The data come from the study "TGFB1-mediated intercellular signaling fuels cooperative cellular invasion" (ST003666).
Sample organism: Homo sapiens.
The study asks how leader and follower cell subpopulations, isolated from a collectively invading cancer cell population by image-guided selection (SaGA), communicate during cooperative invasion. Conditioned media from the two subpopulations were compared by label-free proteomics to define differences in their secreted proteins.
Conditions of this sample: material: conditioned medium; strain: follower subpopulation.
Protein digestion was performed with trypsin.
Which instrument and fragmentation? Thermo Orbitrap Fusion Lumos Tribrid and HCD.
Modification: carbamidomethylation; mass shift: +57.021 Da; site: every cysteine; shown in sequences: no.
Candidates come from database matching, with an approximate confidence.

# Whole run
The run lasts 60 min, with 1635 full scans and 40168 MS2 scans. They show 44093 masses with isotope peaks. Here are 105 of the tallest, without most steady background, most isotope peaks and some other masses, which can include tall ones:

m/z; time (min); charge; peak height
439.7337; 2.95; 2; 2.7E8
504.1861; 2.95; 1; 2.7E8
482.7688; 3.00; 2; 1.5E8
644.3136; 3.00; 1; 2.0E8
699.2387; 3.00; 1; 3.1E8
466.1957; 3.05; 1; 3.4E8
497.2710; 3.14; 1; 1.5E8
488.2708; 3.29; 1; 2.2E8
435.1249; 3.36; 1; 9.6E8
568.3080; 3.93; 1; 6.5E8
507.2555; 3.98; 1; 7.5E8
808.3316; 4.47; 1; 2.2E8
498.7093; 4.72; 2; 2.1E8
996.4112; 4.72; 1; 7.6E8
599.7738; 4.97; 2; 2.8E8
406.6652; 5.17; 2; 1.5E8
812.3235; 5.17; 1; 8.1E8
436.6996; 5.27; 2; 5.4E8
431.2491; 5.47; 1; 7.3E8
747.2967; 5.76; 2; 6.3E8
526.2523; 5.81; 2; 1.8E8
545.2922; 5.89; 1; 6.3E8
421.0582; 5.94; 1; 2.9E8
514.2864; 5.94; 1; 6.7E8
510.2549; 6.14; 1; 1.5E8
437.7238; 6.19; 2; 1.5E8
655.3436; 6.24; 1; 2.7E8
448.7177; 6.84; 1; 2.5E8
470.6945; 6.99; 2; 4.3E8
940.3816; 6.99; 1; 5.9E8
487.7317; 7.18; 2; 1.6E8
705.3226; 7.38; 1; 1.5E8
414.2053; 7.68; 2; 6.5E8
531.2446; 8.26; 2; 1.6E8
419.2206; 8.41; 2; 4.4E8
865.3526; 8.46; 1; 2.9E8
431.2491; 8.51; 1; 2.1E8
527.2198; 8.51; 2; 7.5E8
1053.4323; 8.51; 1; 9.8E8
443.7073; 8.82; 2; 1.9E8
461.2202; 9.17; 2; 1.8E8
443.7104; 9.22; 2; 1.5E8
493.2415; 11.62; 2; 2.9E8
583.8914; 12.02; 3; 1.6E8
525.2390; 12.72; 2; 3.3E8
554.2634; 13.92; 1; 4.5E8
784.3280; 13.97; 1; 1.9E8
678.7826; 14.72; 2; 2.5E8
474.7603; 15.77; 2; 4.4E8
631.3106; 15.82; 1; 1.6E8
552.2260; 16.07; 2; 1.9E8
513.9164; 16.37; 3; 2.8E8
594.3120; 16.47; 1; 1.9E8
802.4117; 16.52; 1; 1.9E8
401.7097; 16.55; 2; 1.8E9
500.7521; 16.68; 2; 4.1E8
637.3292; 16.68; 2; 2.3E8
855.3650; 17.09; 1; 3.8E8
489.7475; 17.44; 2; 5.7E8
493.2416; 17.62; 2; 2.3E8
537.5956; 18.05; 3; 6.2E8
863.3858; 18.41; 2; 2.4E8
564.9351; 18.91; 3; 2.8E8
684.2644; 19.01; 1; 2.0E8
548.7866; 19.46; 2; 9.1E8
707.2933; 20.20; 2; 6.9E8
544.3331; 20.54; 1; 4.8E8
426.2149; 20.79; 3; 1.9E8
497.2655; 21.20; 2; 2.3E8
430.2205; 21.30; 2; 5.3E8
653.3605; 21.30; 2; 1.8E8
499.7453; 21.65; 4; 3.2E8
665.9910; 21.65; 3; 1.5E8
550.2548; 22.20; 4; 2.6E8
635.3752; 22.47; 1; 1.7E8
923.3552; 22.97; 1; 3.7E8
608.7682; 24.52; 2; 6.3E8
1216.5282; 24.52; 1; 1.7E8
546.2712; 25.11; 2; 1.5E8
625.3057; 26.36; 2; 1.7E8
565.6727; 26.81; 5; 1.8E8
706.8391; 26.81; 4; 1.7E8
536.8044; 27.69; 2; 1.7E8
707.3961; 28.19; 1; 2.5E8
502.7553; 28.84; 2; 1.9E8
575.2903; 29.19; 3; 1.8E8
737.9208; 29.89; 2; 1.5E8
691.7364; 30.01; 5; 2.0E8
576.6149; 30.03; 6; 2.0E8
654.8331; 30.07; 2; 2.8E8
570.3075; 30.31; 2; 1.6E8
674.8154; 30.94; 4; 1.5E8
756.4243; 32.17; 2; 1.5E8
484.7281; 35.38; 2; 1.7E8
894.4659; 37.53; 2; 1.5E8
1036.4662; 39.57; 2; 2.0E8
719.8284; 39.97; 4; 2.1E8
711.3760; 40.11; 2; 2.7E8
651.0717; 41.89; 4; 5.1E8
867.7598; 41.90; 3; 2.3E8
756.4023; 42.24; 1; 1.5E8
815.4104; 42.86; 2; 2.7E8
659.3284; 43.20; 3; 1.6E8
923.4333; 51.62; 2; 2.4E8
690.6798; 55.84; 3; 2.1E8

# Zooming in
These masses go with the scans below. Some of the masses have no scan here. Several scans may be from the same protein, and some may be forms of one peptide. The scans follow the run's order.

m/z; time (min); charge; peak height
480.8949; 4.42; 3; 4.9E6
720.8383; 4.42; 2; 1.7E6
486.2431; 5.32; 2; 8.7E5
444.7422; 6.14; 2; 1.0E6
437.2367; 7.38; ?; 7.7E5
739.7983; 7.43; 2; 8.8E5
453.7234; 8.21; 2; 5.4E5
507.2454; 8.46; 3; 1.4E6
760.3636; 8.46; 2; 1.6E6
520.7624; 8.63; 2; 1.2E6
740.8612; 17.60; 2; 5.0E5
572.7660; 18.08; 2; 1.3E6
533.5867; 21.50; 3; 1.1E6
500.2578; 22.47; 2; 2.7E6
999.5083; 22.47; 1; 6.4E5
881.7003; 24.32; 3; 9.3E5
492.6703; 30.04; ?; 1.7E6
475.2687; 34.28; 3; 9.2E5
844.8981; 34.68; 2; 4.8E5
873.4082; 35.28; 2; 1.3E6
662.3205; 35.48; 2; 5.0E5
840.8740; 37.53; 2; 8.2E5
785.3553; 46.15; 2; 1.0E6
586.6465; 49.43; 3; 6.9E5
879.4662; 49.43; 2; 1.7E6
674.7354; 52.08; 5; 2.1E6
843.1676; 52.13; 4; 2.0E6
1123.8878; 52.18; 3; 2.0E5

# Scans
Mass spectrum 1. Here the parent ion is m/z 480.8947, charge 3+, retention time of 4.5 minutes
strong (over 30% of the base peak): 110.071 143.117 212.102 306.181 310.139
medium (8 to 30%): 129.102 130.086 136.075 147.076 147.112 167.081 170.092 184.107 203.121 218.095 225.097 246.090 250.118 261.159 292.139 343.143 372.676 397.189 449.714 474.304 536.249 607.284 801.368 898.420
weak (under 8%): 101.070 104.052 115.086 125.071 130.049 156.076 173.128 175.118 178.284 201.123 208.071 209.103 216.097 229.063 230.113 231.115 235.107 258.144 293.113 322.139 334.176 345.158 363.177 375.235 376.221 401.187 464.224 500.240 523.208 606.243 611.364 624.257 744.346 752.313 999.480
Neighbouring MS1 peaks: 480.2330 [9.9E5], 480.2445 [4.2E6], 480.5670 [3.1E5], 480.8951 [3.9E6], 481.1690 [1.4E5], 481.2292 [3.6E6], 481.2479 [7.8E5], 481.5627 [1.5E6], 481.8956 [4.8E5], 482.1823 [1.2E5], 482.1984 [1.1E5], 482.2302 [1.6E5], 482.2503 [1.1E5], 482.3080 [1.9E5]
Matched peaks:
| m/z | ion |
|---|---|
| 147.11 | y1 |
| 376.22 | y3 |
| 536.25 | y4 |
| 607.28 | y5 |
| 744.35 | y6 |
| 372.68 | y6++ |
| 801.37 | y7 |
| 401.19 | y7++ |
| 898.42 | y8 |
| 449.71 | y8++ |
| 500.24 | y9++ |
| 212.10 | b2 |
| 343.14 | b3 |
| 129.10 | y1-H2O |
| 130.09 | y1-NH3 |
| 258.14 | y2-NH3 |
| 184.11 | a2 |
| 292.14 | internal PGH |
| 345.16 | internal NMV |
| 363.18 | internal PGHA |
| 523.21 | internal PGHAC |
| 624.26 | internal PGHACT |
| 101.07 | Q immonium |
| 104.05 | M immonium |
| 110.07 | H immonium |
Rank 1: PNMVTPGHACTQK, probability 0.99

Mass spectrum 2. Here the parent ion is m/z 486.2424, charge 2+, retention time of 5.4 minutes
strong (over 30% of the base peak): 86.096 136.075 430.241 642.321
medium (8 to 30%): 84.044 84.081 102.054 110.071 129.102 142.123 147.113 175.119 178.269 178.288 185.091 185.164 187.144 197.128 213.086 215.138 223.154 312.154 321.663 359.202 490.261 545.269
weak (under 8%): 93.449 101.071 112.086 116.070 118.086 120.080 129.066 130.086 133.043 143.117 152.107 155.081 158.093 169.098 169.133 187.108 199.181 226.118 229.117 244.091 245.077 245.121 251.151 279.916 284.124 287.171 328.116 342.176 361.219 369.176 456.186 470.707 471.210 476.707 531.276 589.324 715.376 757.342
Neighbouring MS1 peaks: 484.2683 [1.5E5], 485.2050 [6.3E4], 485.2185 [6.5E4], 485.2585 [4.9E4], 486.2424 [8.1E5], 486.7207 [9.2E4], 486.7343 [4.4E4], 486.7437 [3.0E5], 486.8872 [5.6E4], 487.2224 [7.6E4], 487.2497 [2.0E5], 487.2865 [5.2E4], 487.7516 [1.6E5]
Matched peaks:
| m/z | ion |
|---|---|
| 175.12 | y1 |
| 359.20 | y3 |
| 430.24 | y4 |
| 545.27 | y5 |
| 642.32 | y6 |
| 321.66 | y6++ |
| 757.34 | y7 |
| 215.14 | b2 |
| 158.09 | y1-NH3 |
| 245.12 | y2-NH3 |
| 342.18 | y3-NH3 |
| 197.13 | b2-H2O |
| 312.15 | b3-H2O |
| 187.14 | a2 |
| 169.10 | internal AP |
| 185.09 | internal PS |
| 213.09 | internal DP |
| 284.12 | internal PDA |
| 328.12 | internal DPD |
| 86.10 | L/I immonium |
| 112.09 | R-NH3 immonium |
Rank 1: LTDPDAPSR, probability 0.99

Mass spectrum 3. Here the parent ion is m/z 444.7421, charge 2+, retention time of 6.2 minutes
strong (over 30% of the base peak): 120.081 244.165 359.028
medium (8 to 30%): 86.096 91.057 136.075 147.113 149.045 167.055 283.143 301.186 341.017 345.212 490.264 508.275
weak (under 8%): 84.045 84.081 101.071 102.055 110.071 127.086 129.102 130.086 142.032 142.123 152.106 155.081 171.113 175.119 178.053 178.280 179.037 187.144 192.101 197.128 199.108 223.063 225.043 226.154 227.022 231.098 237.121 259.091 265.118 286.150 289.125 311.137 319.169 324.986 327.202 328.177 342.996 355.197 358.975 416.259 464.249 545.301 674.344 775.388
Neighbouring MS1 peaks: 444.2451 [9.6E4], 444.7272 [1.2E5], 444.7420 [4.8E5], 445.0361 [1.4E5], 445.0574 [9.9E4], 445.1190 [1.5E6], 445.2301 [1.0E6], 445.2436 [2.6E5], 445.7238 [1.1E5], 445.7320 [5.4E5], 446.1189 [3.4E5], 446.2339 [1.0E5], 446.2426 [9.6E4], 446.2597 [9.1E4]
Matched peaks:
| m/z | ion |
|---|---|
| 175.12 | y1 |
| 416.26 | y3 |
| 545.30 | y4 |
| 674.34 | y5 |
| 775.39 | y6 |
| 286.15 | y2-NH3 |
| 197.13 | b2-H2O |
| 187.14 | a2 |
| 84.05 | E-H2O immonium |
| 86.10 | L/I immonium |
| 101.07 | Q immonium |
| 102.06 | E immonium |
Rank 1: LTEEIQR, probability 0.85

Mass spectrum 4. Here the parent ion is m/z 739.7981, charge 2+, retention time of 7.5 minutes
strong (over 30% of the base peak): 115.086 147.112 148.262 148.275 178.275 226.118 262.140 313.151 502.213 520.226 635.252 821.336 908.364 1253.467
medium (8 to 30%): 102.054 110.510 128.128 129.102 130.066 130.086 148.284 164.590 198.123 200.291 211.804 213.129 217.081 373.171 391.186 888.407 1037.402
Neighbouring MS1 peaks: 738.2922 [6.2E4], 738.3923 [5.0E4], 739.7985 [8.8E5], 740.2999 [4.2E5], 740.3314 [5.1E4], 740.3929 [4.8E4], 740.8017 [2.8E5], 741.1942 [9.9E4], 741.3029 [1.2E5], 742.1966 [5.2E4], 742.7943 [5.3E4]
Matched peaks:
| m/z | ion |
|---|---|
| 147.11 | y1 |
| 262.14 | y2 |
| 391.19 | y3 |
| 520.23 | y4 |
| 635.25 | y5 |
| 821.34 | y6 |
| 908.36 | y7 |
| 1037.40 | y8 |
| 1253.47 | y10 |
| 226.12 | b2 |
| 313.15 | b3 |
| 129.10 | y1-H2O |
| 130.09 | y1-NH3 |
| 373.17 | y3-H2O |
| 502.21 | y4-H2O |
| 198.12 | a2 |
| 217.08 | internal SE |
| 102.05 | E immonium |
Rank 1: PQSEESWDEEDK, probability 0.99

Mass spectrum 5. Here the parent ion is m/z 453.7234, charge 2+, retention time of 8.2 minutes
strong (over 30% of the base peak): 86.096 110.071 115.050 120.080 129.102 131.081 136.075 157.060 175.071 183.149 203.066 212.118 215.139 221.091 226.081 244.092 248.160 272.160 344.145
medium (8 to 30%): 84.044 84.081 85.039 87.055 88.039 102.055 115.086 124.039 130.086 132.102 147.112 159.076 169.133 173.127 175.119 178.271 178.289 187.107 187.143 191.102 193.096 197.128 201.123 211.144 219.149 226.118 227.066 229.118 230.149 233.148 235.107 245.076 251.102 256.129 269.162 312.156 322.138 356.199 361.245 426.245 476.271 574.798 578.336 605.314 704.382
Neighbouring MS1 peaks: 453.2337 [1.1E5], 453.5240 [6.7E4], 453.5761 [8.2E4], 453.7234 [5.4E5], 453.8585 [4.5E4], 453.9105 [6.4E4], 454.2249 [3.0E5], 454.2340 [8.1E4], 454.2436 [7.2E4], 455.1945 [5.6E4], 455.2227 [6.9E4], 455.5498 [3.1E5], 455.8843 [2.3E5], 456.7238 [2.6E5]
Matched peaks:
| m/z | ion |
|---|---|
| 147.11 | y1 |
| 248.16 | y2 |
| 361.25 | y3 |
| 476.27 | y4 |
| 605.31 | y5 |
| 704.38 | y6 |
| 203.07 | b2 |
| 129.10 | y1-H2O |
| 130.09 | y1-NH3 |
| 230.15 | y2-H2O |
| 175.07 | a2 |
| 344.15 | internal DVE |
| 84.04 | E-H2O immonium |
| 84.08 | K-NH3 immonium |
| 86.10 | L/I immonium |
| 88.04 | D immonium |
| 102.06 | E immonium |
Rank 1: SDVEDLTK, probability 0.99

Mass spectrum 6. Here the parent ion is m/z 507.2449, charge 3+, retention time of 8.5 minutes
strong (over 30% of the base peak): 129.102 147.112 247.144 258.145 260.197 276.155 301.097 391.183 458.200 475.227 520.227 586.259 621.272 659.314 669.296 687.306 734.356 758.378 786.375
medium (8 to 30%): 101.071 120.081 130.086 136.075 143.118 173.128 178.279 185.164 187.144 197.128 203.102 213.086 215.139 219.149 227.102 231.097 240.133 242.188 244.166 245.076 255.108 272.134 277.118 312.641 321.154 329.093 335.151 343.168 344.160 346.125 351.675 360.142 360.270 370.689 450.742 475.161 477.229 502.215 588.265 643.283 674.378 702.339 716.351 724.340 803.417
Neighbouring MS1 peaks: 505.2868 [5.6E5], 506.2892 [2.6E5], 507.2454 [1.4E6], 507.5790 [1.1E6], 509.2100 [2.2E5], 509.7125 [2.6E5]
Matched peaks:
| m/z | ion |
|---|---|
| 147.11 | y1 |
| 276.16 | y2 |
| 391.18 | y3 |
| 520.23 | y4 |
| 621.27 | y5 |
| 734.36 | y6 |
| 272.13 | b2 |
| 458.20 | b4 |
| 586.26 | b5 |
| 687.31 | b6 |
| 344.16 | b6++ |
| 786.38 | b7 |
| 129.10 | y1-H2O |
| 130.09 | y1-NH3 |
| 258.15 | y2-H2O |
| 502.22 | y4-H2O |
| 716.35 | y6-H2O |
| 255.11 | b2-NH3 |
| 669.30 | b6-H2O |
| 335.15 | b6-H2O++ |
| 659.31 | a6 |
| 758.38 | a7 |
| 187.14 | internal LT-CO |
| 197.13 | internal LT-H2O |
| 203.10 | internal TE-CO |
| 213.09 | internal TE-H2O |
| 215.14 | internal LT |
| 231.10 | internal TE |
| 245.08 | internal ED |
| 346.13 | internal TED |
| 101.07 | Q immonium |
Rank 1: DRADQTVLTEDEK, probability 0.99

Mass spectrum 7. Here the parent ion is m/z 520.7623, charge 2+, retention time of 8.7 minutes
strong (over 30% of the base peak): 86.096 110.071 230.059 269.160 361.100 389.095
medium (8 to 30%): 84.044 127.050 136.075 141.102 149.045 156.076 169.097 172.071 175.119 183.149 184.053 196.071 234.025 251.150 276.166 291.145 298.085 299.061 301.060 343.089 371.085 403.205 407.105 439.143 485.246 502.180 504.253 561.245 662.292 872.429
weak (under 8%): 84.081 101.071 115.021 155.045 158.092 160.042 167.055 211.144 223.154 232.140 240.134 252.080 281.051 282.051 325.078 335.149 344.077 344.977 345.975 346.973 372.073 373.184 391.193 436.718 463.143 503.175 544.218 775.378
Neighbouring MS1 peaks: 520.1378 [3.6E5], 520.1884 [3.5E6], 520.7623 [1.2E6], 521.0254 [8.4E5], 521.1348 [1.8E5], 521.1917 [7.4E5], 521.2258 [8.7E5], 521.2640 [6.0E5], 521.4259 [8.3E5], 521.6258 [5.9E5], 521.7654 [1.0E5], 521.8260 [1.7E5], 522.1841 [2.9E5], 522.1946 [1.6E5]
Matched peaks:
| m/z | ion |
|---|---|
| 175.12 | y1 |
| 335.15 | y2 |
| 561.25 | y4 |
| 662.29 | y5 |
| 775.38 | y6 |
| 872.43 | y7 |
| 436.72 | y7++ |
| 485.25 | y8++ |
| 169.10 | b2 |
| 158.09 | y1-NH3 |
| 544.22 | y4-NH3 |
| 141.10 | a2 |
| 84.04 | E-H2O immonium |
| 86.10 | L/I immonium |
Rank 1: APPITPECR, probability 0.99

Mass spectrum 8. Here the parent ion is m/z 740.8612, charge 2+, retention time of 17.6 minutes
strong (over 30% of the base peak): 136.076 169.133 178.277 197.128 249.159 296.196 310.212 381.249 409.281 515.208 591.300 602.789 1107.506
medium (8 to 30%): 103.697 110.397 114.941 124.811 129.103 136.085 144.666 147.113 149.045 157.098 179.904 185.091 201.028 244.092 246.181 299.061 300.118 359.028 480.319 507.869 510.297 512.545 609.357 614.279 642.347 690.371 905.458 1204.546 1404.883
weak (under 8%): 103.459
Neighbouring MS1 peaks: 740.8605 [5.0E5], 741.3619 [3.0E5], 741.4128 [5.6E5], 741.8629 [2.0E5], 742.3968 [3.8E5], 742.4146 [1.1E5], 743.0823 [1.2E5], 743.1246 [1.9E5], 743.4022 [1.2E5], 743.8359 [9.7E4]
Matched peaks:
| m/z | ion |
|---|---|
| 147.11 | y1 |
| 246.18 | y2 |
| 591.30 | y5 |
| 690.37 | y6 |
| 905.46 | y8 |
| 1107.51 | y10 |
| 602.79 | y11++ |
| 129.10 | y1-H2O |
| 249.16 | a2 |
| 300.12 | internal PSD |
| 515.21 | internal PSDSQ |
| 614.28 | internal PSDSQV |
| 136.08 | Y immonium |
Rank 1: LYPSDSQVSEEVK, probability 0.99

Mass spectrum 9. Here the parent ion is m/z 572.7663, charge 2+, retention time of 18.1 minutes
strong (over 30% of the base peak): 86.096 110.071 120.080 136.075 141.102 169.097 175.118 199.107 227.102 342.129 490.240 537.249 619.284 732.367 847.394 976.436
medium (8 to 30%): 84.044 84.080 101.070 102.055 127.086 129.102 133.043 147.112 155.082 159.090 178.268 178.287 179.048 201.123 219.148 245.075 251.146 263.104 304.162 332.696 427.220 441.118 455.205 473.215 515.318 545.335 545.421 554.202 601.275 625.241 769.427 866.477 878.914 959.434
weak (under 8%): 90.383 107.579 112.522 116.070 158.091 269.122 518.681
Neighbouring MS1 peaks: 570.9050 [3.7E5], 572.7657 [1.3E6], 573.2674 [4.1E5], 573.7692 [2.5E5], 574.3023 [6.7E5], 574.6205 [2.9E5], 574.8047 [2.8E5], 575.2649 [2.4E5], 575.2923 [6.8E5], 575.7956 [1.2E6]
Matched peaks:
| m/z | ion |
|---|---|
| 175.12 | y1 |
| 304.16 | y2 |
| 490.24 | y3 |
| 619.28 | y4 |
| 732.37 | y5 |
| 847.39 | y6 |
| 976.44 | y7 |
| 537.25 | y8++ |
| 169.10 | b2 |
| 158.09 | y1-NH3 |
| 473.22 | y3-NH3 |
| 601.28 | y4-H2O |
| 141.10 | a2 |
| 199.11 | internal PE-CO |
| 227.10 | internal PE |
| 245.08 | internal ED |
| 342.13 | internal PED |
| 84.04 | E-H2O immonium |
| 86.10 | L/I immonium |
| 102.06 | E immonium |
| 159.09 | W immonium |
Rank 1: APEDLEWER, probability 0.99

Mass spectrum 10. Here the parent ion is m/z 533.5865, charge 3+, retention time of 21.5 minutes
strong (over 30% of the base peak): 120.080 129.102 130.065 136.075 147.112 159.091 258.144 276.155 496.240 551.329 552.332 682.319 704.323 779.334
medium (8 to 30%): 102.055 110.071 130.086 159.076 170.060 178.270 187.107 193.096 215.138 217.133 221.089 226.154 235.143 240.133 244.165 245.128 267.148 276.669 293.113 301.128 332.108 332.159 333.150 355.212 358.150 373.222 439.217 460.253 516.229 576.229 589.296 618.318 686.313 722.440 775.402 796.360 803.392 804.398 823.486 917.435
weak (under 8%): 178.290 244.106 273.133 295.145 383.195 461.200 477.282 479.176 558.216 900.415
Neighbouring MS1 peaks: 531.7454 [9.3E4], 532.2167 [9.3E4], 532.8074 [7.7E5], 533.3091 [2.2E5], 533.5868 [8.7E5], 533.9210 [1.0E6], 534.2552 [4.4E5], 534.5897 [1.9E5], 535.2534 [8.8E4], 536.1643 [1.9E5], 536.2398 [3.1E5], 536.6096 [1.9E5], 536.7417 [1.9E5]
Matched peaks:
| m/z | ion |
|---|---|
| 147.11 | y1 |
| 276.16 | y2 |
| 439.22 | y3 |
| 496.24 | y4 |
| 682.32 | y5 |
| 796.36 | y6 |
| 226.15 | b2 |
| 373.22 | b3 |
| 460.25 | b4 |
| 589.30 | b5 |
| 704.32 | b6 |
| 803.39 | b7 |
| 917.44 | b8 |
| 129.10 | y1-H2O |
| 130.09 | y1-NH3 |
| 258.14 | y2-H2O |
| 333.15 | y5-NH3++ |
| 779.33 | y6-NH3 |
| 355.21 | b3-H2O |
| 686.31 | b6-H2O |
| 900.42 | b8-NH3 |
| 775.40 | a7 |
| 217.13 | internal PF-CO |
| 244.11 | internal WG |
| 245.13 | internal PF |
| 273.13 | internal NW-CO |
| 293.11 | internal YE |
| 301.13 | internal NW |
| 332.11 | internal SED |
| 332.16 | internal PFS |
| 358.15 | internal NWG |
| 461.20 | internal PFSE |
| 479.18 | internal FSED |
| 576.23 | internal PFSED |
| 102.06 | E immonium |
| 120.08 | F immonium |
| 136.08 | Y immonium |
| 159.09 | W immonium |
Rank 1: KPFSEDVNWGYEK, probability 0.99

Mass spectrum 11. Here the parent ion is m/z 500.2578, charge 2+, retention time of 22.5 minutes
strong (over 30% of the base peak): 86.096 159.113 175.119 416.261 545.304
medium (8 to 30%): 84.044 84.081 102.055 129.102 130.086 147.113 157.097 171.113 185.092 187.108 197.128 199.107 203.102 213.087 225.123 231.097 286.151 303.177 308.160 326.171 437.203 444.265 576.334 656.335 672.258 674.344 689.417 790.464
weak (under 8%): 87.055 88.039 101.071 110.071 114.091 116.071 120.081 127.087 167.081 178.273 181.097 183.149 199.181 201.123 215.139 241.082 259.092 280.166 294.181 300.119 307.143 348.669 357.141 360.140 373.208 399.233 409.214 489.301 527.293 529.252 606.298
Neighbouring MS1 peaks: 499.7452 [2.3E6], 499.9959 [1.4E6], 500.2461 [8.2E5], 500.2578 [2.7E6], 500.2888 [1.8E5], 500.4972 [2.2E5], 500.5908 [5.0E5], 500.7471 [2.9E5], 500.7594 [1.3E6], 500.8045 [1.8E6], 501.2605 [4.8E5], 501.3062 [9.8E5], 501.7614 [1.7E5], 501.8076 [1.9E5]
Against scan 3, this peptide measures about 111.03 Da heavier. The peaks in common include scan 3's y1, y3, y4 and y5.
Matched peaks:
| m/z | ion |
|---|---|
| 175.12 | y1 |
| 303.18 | y2 |
| 416.26 | y3 |
| 545.30 | y4 |
| 674.34 | y5 |
| 225.12 | b2 |
| 326.17 | b3 |
| 286.15 | y2-NH3 |
| 399.23 | y3-NH3 |
| 527.29 | y4-H2O |
| 656.34 | y5-H2O |
| 308.16 | b3-H2O |
| 437.20 | b4-H2O |
| 84.04 | a1 |
| 197.13 | a2 |
| 203.10 | internal TE-CO |
| 213.09 | internal TE-H2O |
| 215.14 | internal LT |
| 231.10 | internal TE |
| 241.08 | internal EE-H2O |
| 259.09 | internal EE |
| 360.14 | internal TEE |
| 86.10 | L/I immonium |
| 101.07 | Q immonium |
| 102.06 | E immonium |
Rank 1: (-17.03)-QLTEEIQR, probability 0.99
Probably mixed in: IPTISTQLK (2+, m/z 500.80): y1 147.11, y4 489.30, y5 576.33, y6 689.42, y7 790.46

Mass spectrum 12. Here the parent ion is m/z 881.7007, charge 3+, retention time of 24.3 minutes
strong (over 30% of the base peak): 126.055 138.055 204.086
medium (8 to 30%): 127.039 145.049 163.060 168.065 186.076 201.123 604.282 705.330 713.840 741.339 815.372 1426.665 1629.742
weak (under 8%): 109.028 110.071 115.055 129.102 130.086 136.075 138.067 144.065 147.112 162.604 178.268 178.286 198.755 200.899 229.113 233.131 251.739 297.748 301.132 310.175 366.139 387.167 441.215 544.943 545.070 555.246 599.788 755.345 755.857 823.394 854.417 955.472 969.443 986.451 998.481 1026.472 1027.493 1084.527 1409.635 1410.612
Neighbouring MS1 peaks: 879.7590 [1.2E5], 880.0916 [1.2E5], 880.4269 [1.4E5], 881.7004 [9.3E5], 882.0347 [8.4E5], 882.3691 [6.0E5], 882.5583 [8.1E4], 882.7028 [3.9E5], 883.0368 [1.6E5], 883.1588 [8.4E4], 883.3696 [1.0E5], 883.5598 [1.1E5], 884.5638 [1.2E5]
Matched peaks:
| m/z | ion |
|---|---|
| 147.11 | y1 |
| 310.18 | y2 |
| 441.22 | y3 |
| 604.28 | y4 |
| 741.34 | y5 |
| 854.42 | y6 |
| 955.47 | y7 |
| 1084.53 | y8 |
| 599.79 | y9++ |
| 823.39 | b7 |
| 986.45 | b8 |
| 129.10 | y1-H2O |
| 130.09 | y1-NH3 |
| 555.25 | b5-H2O |
| 969.44 | b8-NH3 |
| 201.12 | a2 |
| 138.06 | HexNAc fragment oxonium |
| 144.07 | HexNAc fragment oxonium |
| 168.07 | HexNAc-2H2O oxonium |
| 186.08 | HexNAc-H2O oxonium |
| 204.09 | HexNAc oxonium |
| 366.14 | HexHexNAc oxonium |
| 713.84 | Y0++ |
| 815.37 | Y1++ |
| 1426.67 | Y0 |
| 1629.74 | Y1 |
| 110.07 | H immonium |
| 136.08 | Y immonium |
Rank 1: DLN(+1216.42)ETIHYMYK, probability 0.90

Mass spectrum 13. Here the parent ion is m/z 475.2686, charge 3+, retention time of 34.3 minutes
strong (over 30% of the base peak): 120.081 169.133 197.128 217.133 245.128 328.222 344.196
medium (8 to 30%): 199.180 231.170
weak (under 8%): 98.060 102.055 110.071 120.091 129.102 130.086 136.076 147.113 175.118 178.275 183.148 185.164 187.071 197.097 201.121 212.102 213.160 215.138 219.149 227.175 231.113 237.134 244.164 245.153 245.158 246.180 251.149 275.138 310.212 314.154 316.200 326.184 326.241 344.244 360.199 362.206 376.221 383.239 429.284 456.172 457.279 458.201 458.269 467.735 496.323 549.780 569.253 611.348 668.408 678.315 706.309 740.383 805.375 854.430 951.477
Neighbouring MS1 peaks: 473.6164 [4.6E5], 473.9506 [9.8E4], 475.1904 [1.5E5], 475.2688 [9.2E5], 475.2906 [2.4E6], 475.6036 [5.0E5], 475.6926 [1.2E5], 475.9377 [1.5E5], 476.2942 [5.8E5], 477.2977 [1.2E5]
Matched peaks:
| m/z | ion |
|---|---|
| 147.11 | y1 |
| 246.18 | y2 |
| 383.24 | y3 |
| 496.32 | y4 |
| 611.35 | y5 |
| 740.38 | y6 |
| 854.43 | y7 |
| 951.48 | y8 |
| 549.78 | y9++ |
| 227.18 | b2 |
| 326.24 | b3 |
| 129.10 | y1-H2O |
| 130.09 | y1-NH3 |
| 467.74 | y8-NH3++ |
| 199.18 | a2 |
| 102.06 | E immonium |
| 110.07 | H immonium |
| 120.08 | F immonium |
Rank 1: ILVFPNEDLHVK, probability 0.99

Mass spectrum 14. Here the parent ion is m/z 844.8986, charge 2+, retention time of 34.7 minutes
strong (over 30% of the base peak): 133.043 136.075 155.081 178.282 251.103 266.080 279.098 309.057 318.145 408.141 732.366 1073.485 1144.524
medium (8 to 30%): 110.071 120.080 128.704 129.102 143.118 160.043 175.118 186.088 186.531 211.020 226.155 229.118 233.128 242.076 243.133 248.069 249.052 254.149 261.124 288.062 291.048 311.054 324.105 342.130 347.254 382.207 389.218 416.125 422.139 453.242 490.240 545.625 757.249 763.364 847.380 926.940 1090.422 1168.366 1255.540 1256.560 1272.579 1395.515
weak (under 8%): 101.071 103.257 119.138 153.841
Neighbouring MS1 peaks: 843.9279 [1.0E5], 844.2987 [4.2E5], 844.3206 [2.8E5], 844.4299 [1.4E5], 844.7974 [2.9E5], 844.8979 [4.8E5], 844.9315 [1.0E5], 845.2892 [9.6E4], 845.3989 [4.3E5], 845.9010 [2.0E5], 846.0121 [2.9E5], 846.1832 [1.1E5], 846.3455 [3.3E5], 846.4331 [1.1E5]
Compared with scan 9, the neutral mass is about 544.26 Da heavier. Recurring here: that scan's y1, y3 and y5.
Matched peaks:
| m/z | ion |
|---|---|
| 175.12 | y1 |
| 490.24 | y3 |
| 732.37 | y5 |
| 1073.49 | y8 |
| 1144.52 | y9 |
| 1272.58 | y10 |
| 763.36 | y13++ |
| 261.12 | b2 |
| 318.15 | b3 |
| 233.13 | a2 |
| 254.15 | internal PGV |
| 342.13 | internal PED |
| 382.21 | internal PGVQ |
| 453.24 | internal PGVQA |
| 101.07 | Q immonium |
| 136.08 | Y immonium |
Rank 1: YPGVQAPEDLEWER, probability 0.99

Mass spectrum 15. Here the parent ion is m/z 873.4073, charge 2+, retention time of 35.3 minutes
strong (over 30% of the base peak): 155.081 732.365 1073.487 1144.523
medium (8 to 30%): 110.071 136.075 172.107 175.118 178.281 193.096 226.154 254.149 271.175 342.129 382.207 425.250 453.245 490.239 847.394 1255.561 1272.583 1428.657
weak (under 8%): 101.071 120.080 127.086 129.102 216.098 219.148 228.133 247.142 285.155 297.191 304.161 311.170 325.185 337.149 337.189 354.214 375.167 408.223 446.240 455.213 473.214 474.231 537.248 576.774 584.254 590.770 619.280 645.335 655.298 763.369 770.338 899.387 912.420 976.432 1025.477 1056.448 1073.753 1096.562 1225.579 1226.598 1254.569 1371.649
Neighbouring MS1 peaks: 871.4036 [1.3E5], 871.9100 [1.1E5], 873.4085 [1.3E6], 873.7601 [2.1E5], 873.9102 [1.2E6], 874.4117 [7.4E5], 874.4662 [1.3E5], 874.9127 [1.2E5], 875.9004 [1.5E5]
Relative to scan 14, the neutral mass is about 57.02 Da heavier. The peaks in common include that scan's y1, y3, y5, y8, y9, y10 and y13++. Shifted by that mass: that scan's b3 to 375.17 (b4 here).
Matched peaks:
| m/z | ion |
|---|---|
| 175.12 | y1 |
| 304.16 | y2 |
| 490.24 | y3 |
| 619.28 | y4 |
| 732.37 | y5 |
| 847.39 | y6 |
| 976.43 | y7 |
| 1073.49 | y8 |
| 537.25 | y8++ |
| 1144.52 | y9 |
| 1272.58 | y10 |
| 1371.65 | y11 |
| 1428.66 | y12 |
| 763.37 | y13++ |
| 375.17 | b4 |
| 474.23 | b5 |
| 473.21 | y3-NH3 |
| 1254.57 | y10-H2O |
| 1255.56 | y10-NH3 |
| 193.10 | a2 |
| 446.24 | a5 |
| 127.09 | internal PG-CO |
| 155.08 | internal PG |
| 228.13 | internal VQ |
| 254.15 | internal PGV |
| 285.16 | internal GVQ |
| 342.13 | internal PED |
| 382.21 | internal PGVQ |
| 453.25 | internal PGVQA |
| 455.21 | internal PEDL |
| 584.25 | internal PEDLE |
| 770.34 | internal PEDLEW |
| 101.07 | Q immonium |
| 136.08 | Y immonium |
Rank 1: GYPGVQAPEDLEWER, probability 0.99

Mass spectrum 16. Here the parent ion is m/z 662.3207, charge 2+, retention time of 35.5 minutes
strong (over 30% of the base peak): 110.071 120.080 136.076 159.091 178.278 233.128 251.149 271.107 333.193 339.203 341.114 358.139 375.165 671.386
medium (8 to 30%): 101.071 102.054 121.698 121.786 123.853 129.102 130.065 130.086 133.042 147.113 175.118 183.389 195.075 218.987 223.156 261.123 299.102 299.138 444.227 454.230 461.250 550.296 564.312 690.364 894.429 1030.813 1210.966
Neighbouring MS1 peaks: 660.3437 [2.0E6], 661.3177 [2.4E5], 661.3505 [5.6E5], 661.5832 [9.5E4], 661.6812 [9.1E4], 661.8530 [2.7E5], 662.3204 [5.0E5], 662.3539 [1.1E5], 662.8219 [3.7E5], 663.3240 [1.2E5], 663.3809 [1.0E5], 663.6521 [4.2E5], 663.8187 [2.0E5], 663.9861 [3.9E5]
Matched peaks:
| m/z | ion |
|---|---|
| 147.11 | y1 |
| 333.19 | y2 |
| 461.25 | y3 |
| 671.39 | y5 |
| 375.17 | b3 |
| 129.10 | y1-H2O |
| 130.09 | y1-NH3 |
| 444.23 | y3-NH3 |
| 195.08 | b2-NH3 |
| 358.14 | b3-NH3 |
| 339.20 | internal PLQ |
| 454.23 | internal DPLQ |
| 101.07 | Q immonium |
| 136.08 | Y immonium |
| 159.09 | W immonium |
Rank 1: NPYYDPLQWK, probability 0.99

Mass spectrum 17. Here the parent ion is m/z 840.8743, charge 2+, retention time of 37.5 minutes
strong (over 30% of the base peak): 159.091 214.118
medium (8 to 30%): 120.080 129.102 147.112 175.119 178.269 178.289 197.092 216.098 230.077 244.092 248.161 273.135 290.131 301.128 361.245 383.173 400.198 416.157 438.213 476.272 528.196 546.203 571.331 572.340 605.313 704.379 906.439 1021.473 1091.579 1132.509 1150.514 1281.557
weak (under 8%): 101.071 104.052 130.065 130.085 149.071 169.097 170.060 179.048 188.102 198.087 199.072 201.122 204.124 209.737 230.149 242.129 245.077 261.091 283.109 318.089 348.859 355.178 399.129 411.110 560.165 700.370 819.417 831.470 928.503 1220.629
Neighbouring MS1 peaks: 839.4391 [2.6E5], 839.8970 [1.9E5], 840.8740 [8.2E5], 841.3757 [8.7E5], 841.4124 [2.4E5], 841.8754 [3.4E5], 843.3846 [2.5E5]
Relative to scan 5, the neutral mass is about 774.30 Da heavier. Shared peaks include that scan's y1, y2, y3, y4, y5 and y6.
Matched peaks:
| m/z | ion |
|---|---|
| 147.11 | y1 |
| 248.16 | y2 |
| 361.25 | y3 |
| 476.27 | y4 |
| 605.31 | y5 |
| 704.38 | y6 |
| 819.42 | y7 |
| 906.44 | y8 |
| 1021.47 | y9 |
| 1150.51 | y10 |
| 1281.56 | y11 |
| 214.12 | b2 |
| 400.20 | b3 |
| 129.10 | y1-H2O |
| 130.09 | y1-NH3 |
| 230.15 | y2-H2O |
| 1132.51 | y10-H2O |
| 197.09 | b2-NH3 |
| 383.17 | b3-NH3 |
| 245.08 | internal ED |
| 261.09 | internal ME |
| 273.14 | internal NW-CO |
| 301.13 | internal NW |
| 104.05 | M immonium |
| 159.09 | W immonium |
Rank 1: VNWMEDSDVEDLTK, probability 0.99

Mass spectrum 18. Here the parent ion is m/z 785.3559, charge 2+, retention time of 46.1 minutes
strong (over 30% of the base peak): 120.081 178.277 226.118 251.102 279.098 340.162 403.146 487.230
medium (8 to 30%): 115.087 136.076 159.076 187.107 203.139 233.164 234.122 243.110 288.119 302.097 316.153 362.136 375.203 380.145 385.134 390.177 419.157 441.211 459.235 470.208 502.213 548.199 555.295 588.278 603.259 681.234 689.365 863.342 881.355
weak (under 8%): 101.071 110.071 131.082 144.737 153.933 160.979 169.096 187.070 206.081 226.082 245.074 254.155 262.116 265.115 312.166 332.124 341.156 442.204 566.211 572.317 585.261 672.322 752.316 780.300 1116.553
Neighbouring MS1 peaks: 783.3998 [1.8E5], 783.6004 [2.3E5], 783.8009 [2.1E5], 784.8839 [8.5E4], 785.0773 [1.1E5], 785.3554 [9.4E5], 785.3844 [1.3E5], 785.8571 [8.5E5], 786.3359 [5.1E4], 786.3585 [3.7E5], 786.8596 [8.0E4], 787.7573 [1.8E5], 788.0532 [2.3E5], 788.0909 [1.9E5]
Matched peaks:
| m/z | ion |
|---|---|
| 203.14 | y2 |
| 689.37 | y6 |
| 279.10 | b2 |
| 380.15 | b3 |
| 566.21 | b5 |
| 681.23 | b6 |
| 780.30 | b7 |
| 881.36 | b8 |
| 362.14 | b3-H2O |
| 419.16 | b4-H2O |
| 548.20 | b5-H2O |
| 863.34 | b8-H2O |
| 251.10 | a2 |
| 752.32 | a7 |
| 288.12 | internal TGE |
| 302.10 | internal GED |
| 316.15 | internal DVT |
| 340.16 | internal PQN |
| 375.20 | internal NFL |
| 390.18 | internal QNF |
| 403.15 | internal TGED |
| 441.21 | internal TPQN |
| 487.23 | internal PQNF |
| 101.07 | Q immonium |
| 120.08 | F immonium |
| 136.08 | Y immonium |
Rank 1: DYTGEDVTPQNFLA, probability 0.99

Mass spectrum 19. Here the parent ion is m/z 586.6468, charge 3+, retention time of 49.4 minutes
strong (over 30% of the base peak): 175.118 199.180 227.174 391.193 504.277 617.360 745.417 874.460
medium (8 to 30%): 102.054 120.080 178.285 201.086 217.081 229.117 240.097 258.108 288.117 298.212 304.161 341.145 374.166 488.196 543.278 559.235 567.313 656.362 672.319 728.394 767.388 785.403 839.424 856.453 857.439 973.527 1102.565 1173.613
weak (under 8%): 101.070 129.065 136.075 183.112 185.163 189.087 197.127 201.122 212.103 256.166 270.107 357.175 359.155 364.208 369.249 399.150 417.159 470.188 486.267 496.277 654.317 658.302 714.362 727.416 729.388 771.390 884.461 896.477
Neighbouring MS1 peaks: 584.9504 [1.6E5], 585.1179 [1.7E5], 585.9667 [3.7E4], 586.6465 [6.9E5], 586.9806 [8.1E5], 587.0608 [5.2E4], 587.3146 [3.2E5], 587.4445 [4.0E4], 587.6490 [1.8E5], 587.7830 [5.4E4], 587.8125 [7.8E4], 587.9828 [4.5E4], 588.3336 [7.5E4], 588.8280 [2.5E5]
Matched peaks:
| m/z | ion |
|---|---|
| 175.12 | y1 |
| 304.16 | y2 |
| 391.19 | y3 |
| 504.28 | y4 |
| 617.36 | y5 |
| 745.42 | y6 |
| 874.46 | y7 |
| 973.53 | y8 |
| 1102.57 | y9 |
| 1173.61 | y10 |
| 227.17 | b2 |
| 298.21 | b3 |
| 369.25 | b4 |
| 656.36 | b7 |
| 785.40 | b8 |
| 374.17 | y3-NH3 |
| 486.27 | y4-H2O |
| 728.39 | y6-NH3 |
| 364.21 | y6-H2O++ |
| 856.45 | y7-H2O |
| 857.44 | y7-NH3 |
| 543.28 | y9-NH3++ |
| 567.31 | b6-H2O |
| 767.39 | b8-H2O |
| 199.18 | a2 |
| 183.11 | internal LS-H2O |
| 189.09 | internal SE-CO |
| 201.09 | internal EA |
| 201.12 | internal LS |
| 217.08 | internal SE |
| 229.12 | internal EV |
| 240.10 | internal EQ-H2O |
| 256.17 | internal LAA |
| 258.11 | internal EQ |
| 270.11 | internal ASE-H2O |
| 288.12 | internal ASE |
| 357.18 | internal VEQ |
| 359.16 | internal AASE |
| 417.16 | internal SEAE |
| 101.07 | Q immonium |
| 102.05 | E immonium |
Rank 1: LLAASEAEVEQLLSER, probability 0.99

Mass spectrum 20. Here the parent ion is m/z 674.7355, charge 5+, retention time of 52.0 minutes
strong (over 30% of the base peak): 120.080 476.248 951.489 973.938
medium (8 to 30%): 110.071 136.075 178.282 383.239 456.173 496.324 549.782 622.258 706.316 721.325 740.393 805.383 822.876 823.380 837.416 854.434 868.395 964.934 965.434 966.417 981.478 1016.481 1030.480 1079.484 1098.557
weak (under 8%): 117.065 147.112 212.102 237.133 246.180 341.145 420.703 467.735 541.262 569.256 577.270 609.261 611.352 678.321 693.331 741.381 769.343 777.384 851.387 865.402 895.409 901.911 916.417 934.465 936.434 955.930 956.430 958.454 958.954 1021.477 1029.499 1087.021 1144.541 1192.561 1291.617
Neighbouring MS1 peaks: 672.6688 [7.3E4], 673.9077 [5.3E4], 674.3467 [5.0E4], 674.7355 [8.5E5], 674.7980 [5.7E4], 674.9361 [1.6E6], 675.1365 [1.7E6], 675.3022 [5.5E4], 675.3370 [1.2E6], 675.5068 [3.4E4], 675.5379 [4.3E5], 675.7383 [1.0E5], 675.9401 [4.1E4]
Relative to scan 13, this peptide measures about 1945.86 Da heavier. The peaks in common include that scan's y2, y3, y4, y5, y6, y7, y8 and y9++.
Matched peaks:
| m/z | ion |
|---|---|
| 147.11 | y1 |
| 246.18 | y2 |
| 383.24 | y3 |
| 496.32 | y4 |
| 611.35 | y5 |
| 740.39 | y6 |
| 854.43 | y7 |
| 951.49 | y8 |
| 476.25 | y8++ |
| 1098.56 | y9 |
| 549.78 | y9++ |
| 622.26 | b6 |
| 721.33 | b7 |
| 868.40 | b8 |
| 981.48 | b9 |
| 1144.54 | b10 |
| 1291.62 | b11 |
| 822.88 | b14++ |
| 851.39 | b15++ |
| 973.94 | b18++ |
| 1030.48 | b19++ |
| 1087.02 | b20++ |
| 837.42 | y7-NH3 |
| 934.47 | y8-NH3 |
| 467.74 | y8-NH3++ |
| 964.93 | b18-H2O++ |
| 1021.48 | b19-H2O++ |
| 117.07 | a2 |
| 693.33 | a7 |
| 212.10 | internal PN |
| 237.13 | internal HV |
| 341.15 | internal PQD |
| 456.17 | internal PNED |
| 569.26 | internal PNEDL |
| 577.27 | internal PQDHV |
| 706.32 | internal PNEDLH |
| 110.07 | H immonium |
| 120.08 | F immonium |
| 136.08 | Y immonium |
| 823.38 | b14++ isotope |
| 965.43 | b18-H2O++ isotope |
Rank 1: SGPQDHVFIYFTDHGSTGILVFPNEDLHVK, probability 0.99

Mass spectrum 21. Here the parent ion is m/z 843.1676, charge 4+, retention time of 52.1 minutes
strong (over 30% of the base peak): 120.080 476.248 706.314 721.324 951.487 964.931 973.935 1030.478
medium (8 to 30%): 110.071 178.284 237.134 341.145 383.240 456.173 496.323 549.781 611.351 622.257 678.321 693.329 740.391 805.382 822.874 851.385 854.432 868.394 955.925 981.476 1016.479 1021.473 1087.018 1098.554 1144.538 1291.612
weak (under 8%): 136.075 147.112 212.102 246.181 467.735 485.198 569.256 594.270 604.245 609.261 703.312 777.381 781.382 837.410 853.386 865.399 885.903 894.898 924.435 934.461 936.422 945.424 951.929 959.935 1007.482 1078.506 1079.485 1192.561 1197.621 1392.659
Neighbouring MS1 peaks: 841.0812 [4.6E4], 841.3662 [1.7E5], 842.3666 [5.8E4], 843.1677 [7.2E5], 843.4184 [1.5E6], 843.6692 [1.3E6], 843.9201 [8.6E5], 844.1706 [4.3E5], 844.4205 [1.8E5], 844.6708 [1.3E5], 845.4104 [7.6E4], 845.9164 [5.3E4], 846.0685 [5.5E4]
The same neutral mass as scan 20, at another charge and at about the same time. The peaks in common include scan 20's y4, y5, y6, y7, y8, y8++, y9 and y9++.
Matched peaks:
| m/z | ion |
|---|---|
| 147.11 | y1 |
| 246.18 | y2 |
| 383.24 | y3 |
| 496.32 | y4 |
| 611.35 | y5 |
| 740.39 | y6 |
| 854.43 | y7 |
| 951.49 | y8 |
| 476.25 | y8++ |
| 1098.55 | y9 |
| 549.78 | y9++ |
| 1197.62 | y10 |
| 485.20 | b5 |
| 622.26 | b6 |
| 721.32 | b7 |
| 868.39 | b8 |
| 981.48 | b9 |
| 1144.54 | b10 |
| 1291.61 | b11 |
| 1392.66 | b12 |
| 822.87 | b14++ |
| 851.39 | b15++ |
| 894.90 | b16++ |
| 945.42 | b17++ |
| 973.94 | b18++ |
| 1030.48 | b19++ |
| 1087.02 | b20++ |
| 837.41 | y7-NH3 |
| 934.46 | y8-NH3 |
| 467.74 | y8-NH3++ |
| 604.25 | b6-H2O |
| 703.31 | b7-H2O |
| 885.90 | b16-H2O++ |
| 936.42 | b17-H2O++ |
| 964.93 | b18-H2O++ |
| 1021.47 | b19-H2O++ |
| 1078.51 | b20-NH3++ |
| 693.33 | a7 |
| 212.10 | internal PN |
| 237.13 | internal HV |
| 341.15 | internal PQD |
| 456.17 | internal PNED |
| 569.26 | internal PNEDL |
| 706.31 | internal PNEDLH |
| 110.07 | H immonium |
| 120.08 | F immonium |
| 136.08 | Y immonium |
Rank 1: SGPQDHVFIYFTDHGSTGILVFPNEDLHVK, probability 0.99

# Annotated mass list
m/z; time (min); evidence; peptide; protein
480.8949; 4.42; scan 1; PNMVTPGHACTQK; ALDOA
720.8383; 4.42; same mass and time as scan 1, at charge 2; PNMVTPGHACTQK; ALDOA
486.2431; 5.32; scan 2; LTDPDAPSR; PEBP1
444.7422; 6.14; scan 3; LTEEIQR; LGMN
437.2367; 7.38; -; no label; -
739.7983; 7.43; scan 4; PQSEESWDEEDK; CHGB
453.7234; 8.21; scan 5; SDVEDLTK; LGMN
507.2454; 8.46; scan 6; DRADQTVLTEDEK; CHGB
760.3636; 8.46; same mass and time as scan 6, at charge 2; DRADQTVLTEDEK; CHGB
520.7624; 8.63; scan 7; APPITPECR; CHGB
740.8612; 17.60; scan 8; LYPSDSQVSEEVK; CHGB
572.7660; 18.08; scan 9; APEDLEWER; CHGB
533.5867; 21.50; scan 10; KPFSEDVNWGYEK; CHGB
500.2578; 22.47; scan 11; (-17.03)-QLTEEIQR; LGMN
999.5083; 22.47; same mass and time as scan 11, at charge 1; (-17.03)-QLTEEIQR; LGMN
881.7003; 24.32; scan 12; DLN(+1216.42)ETIHYMYK; LGMN
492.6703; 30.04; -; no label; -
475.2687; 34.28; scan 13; ILVFPNEDLHVK; LGMN
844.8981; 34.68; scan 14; YPGVQAPEDLEWER; CHGB
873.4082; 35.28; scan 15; GYPGVQAPEDLEWER; CHGB
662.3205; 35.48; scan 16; NPYYDPLQWK; CHGB
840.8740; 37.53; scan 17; VNWMEDSDVEDLTK; LGMN
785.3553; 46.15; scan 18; DYTGEDVTPQNFLA; LGMN
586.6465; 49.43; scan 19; LLAASEAEVEQLLSER; LGMN
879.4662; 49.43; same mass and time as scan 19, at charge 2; LLAASEAEVEQLLSER; LGMN
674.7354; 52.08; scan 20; SGPQDHVFIYFTDHGSTGILVFPNEDLHVK; LGMN
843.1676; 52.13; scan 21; SGPQDHVFIYFTDHGSTGILVFPNEDLHVK; LGMN
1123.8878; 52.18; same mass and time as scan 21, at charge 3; SGPQDHVFIYFTDHGSTGILVFPNEDLHVK; LGMN

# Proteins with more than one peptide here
- Scans 3, 5, 11, 12, 13, 17, 18, 19, 20 and 21: 9 peptides of Legumain (LGMN, Q99538). These scans cover residues 102-115, 135-175, 235-248, 330-337 and 355-370 of its 433 residues.
- Scans 4, 6, 7, 8, 9, 10, 14, 15 and 16: 9 peptides of Secretogranin-1 (CHGB, P05060). These scans cover residues 50-58, 141-153, 347-361, 375-386, 523-532, 574-586 and 641-653 of its 677 residues.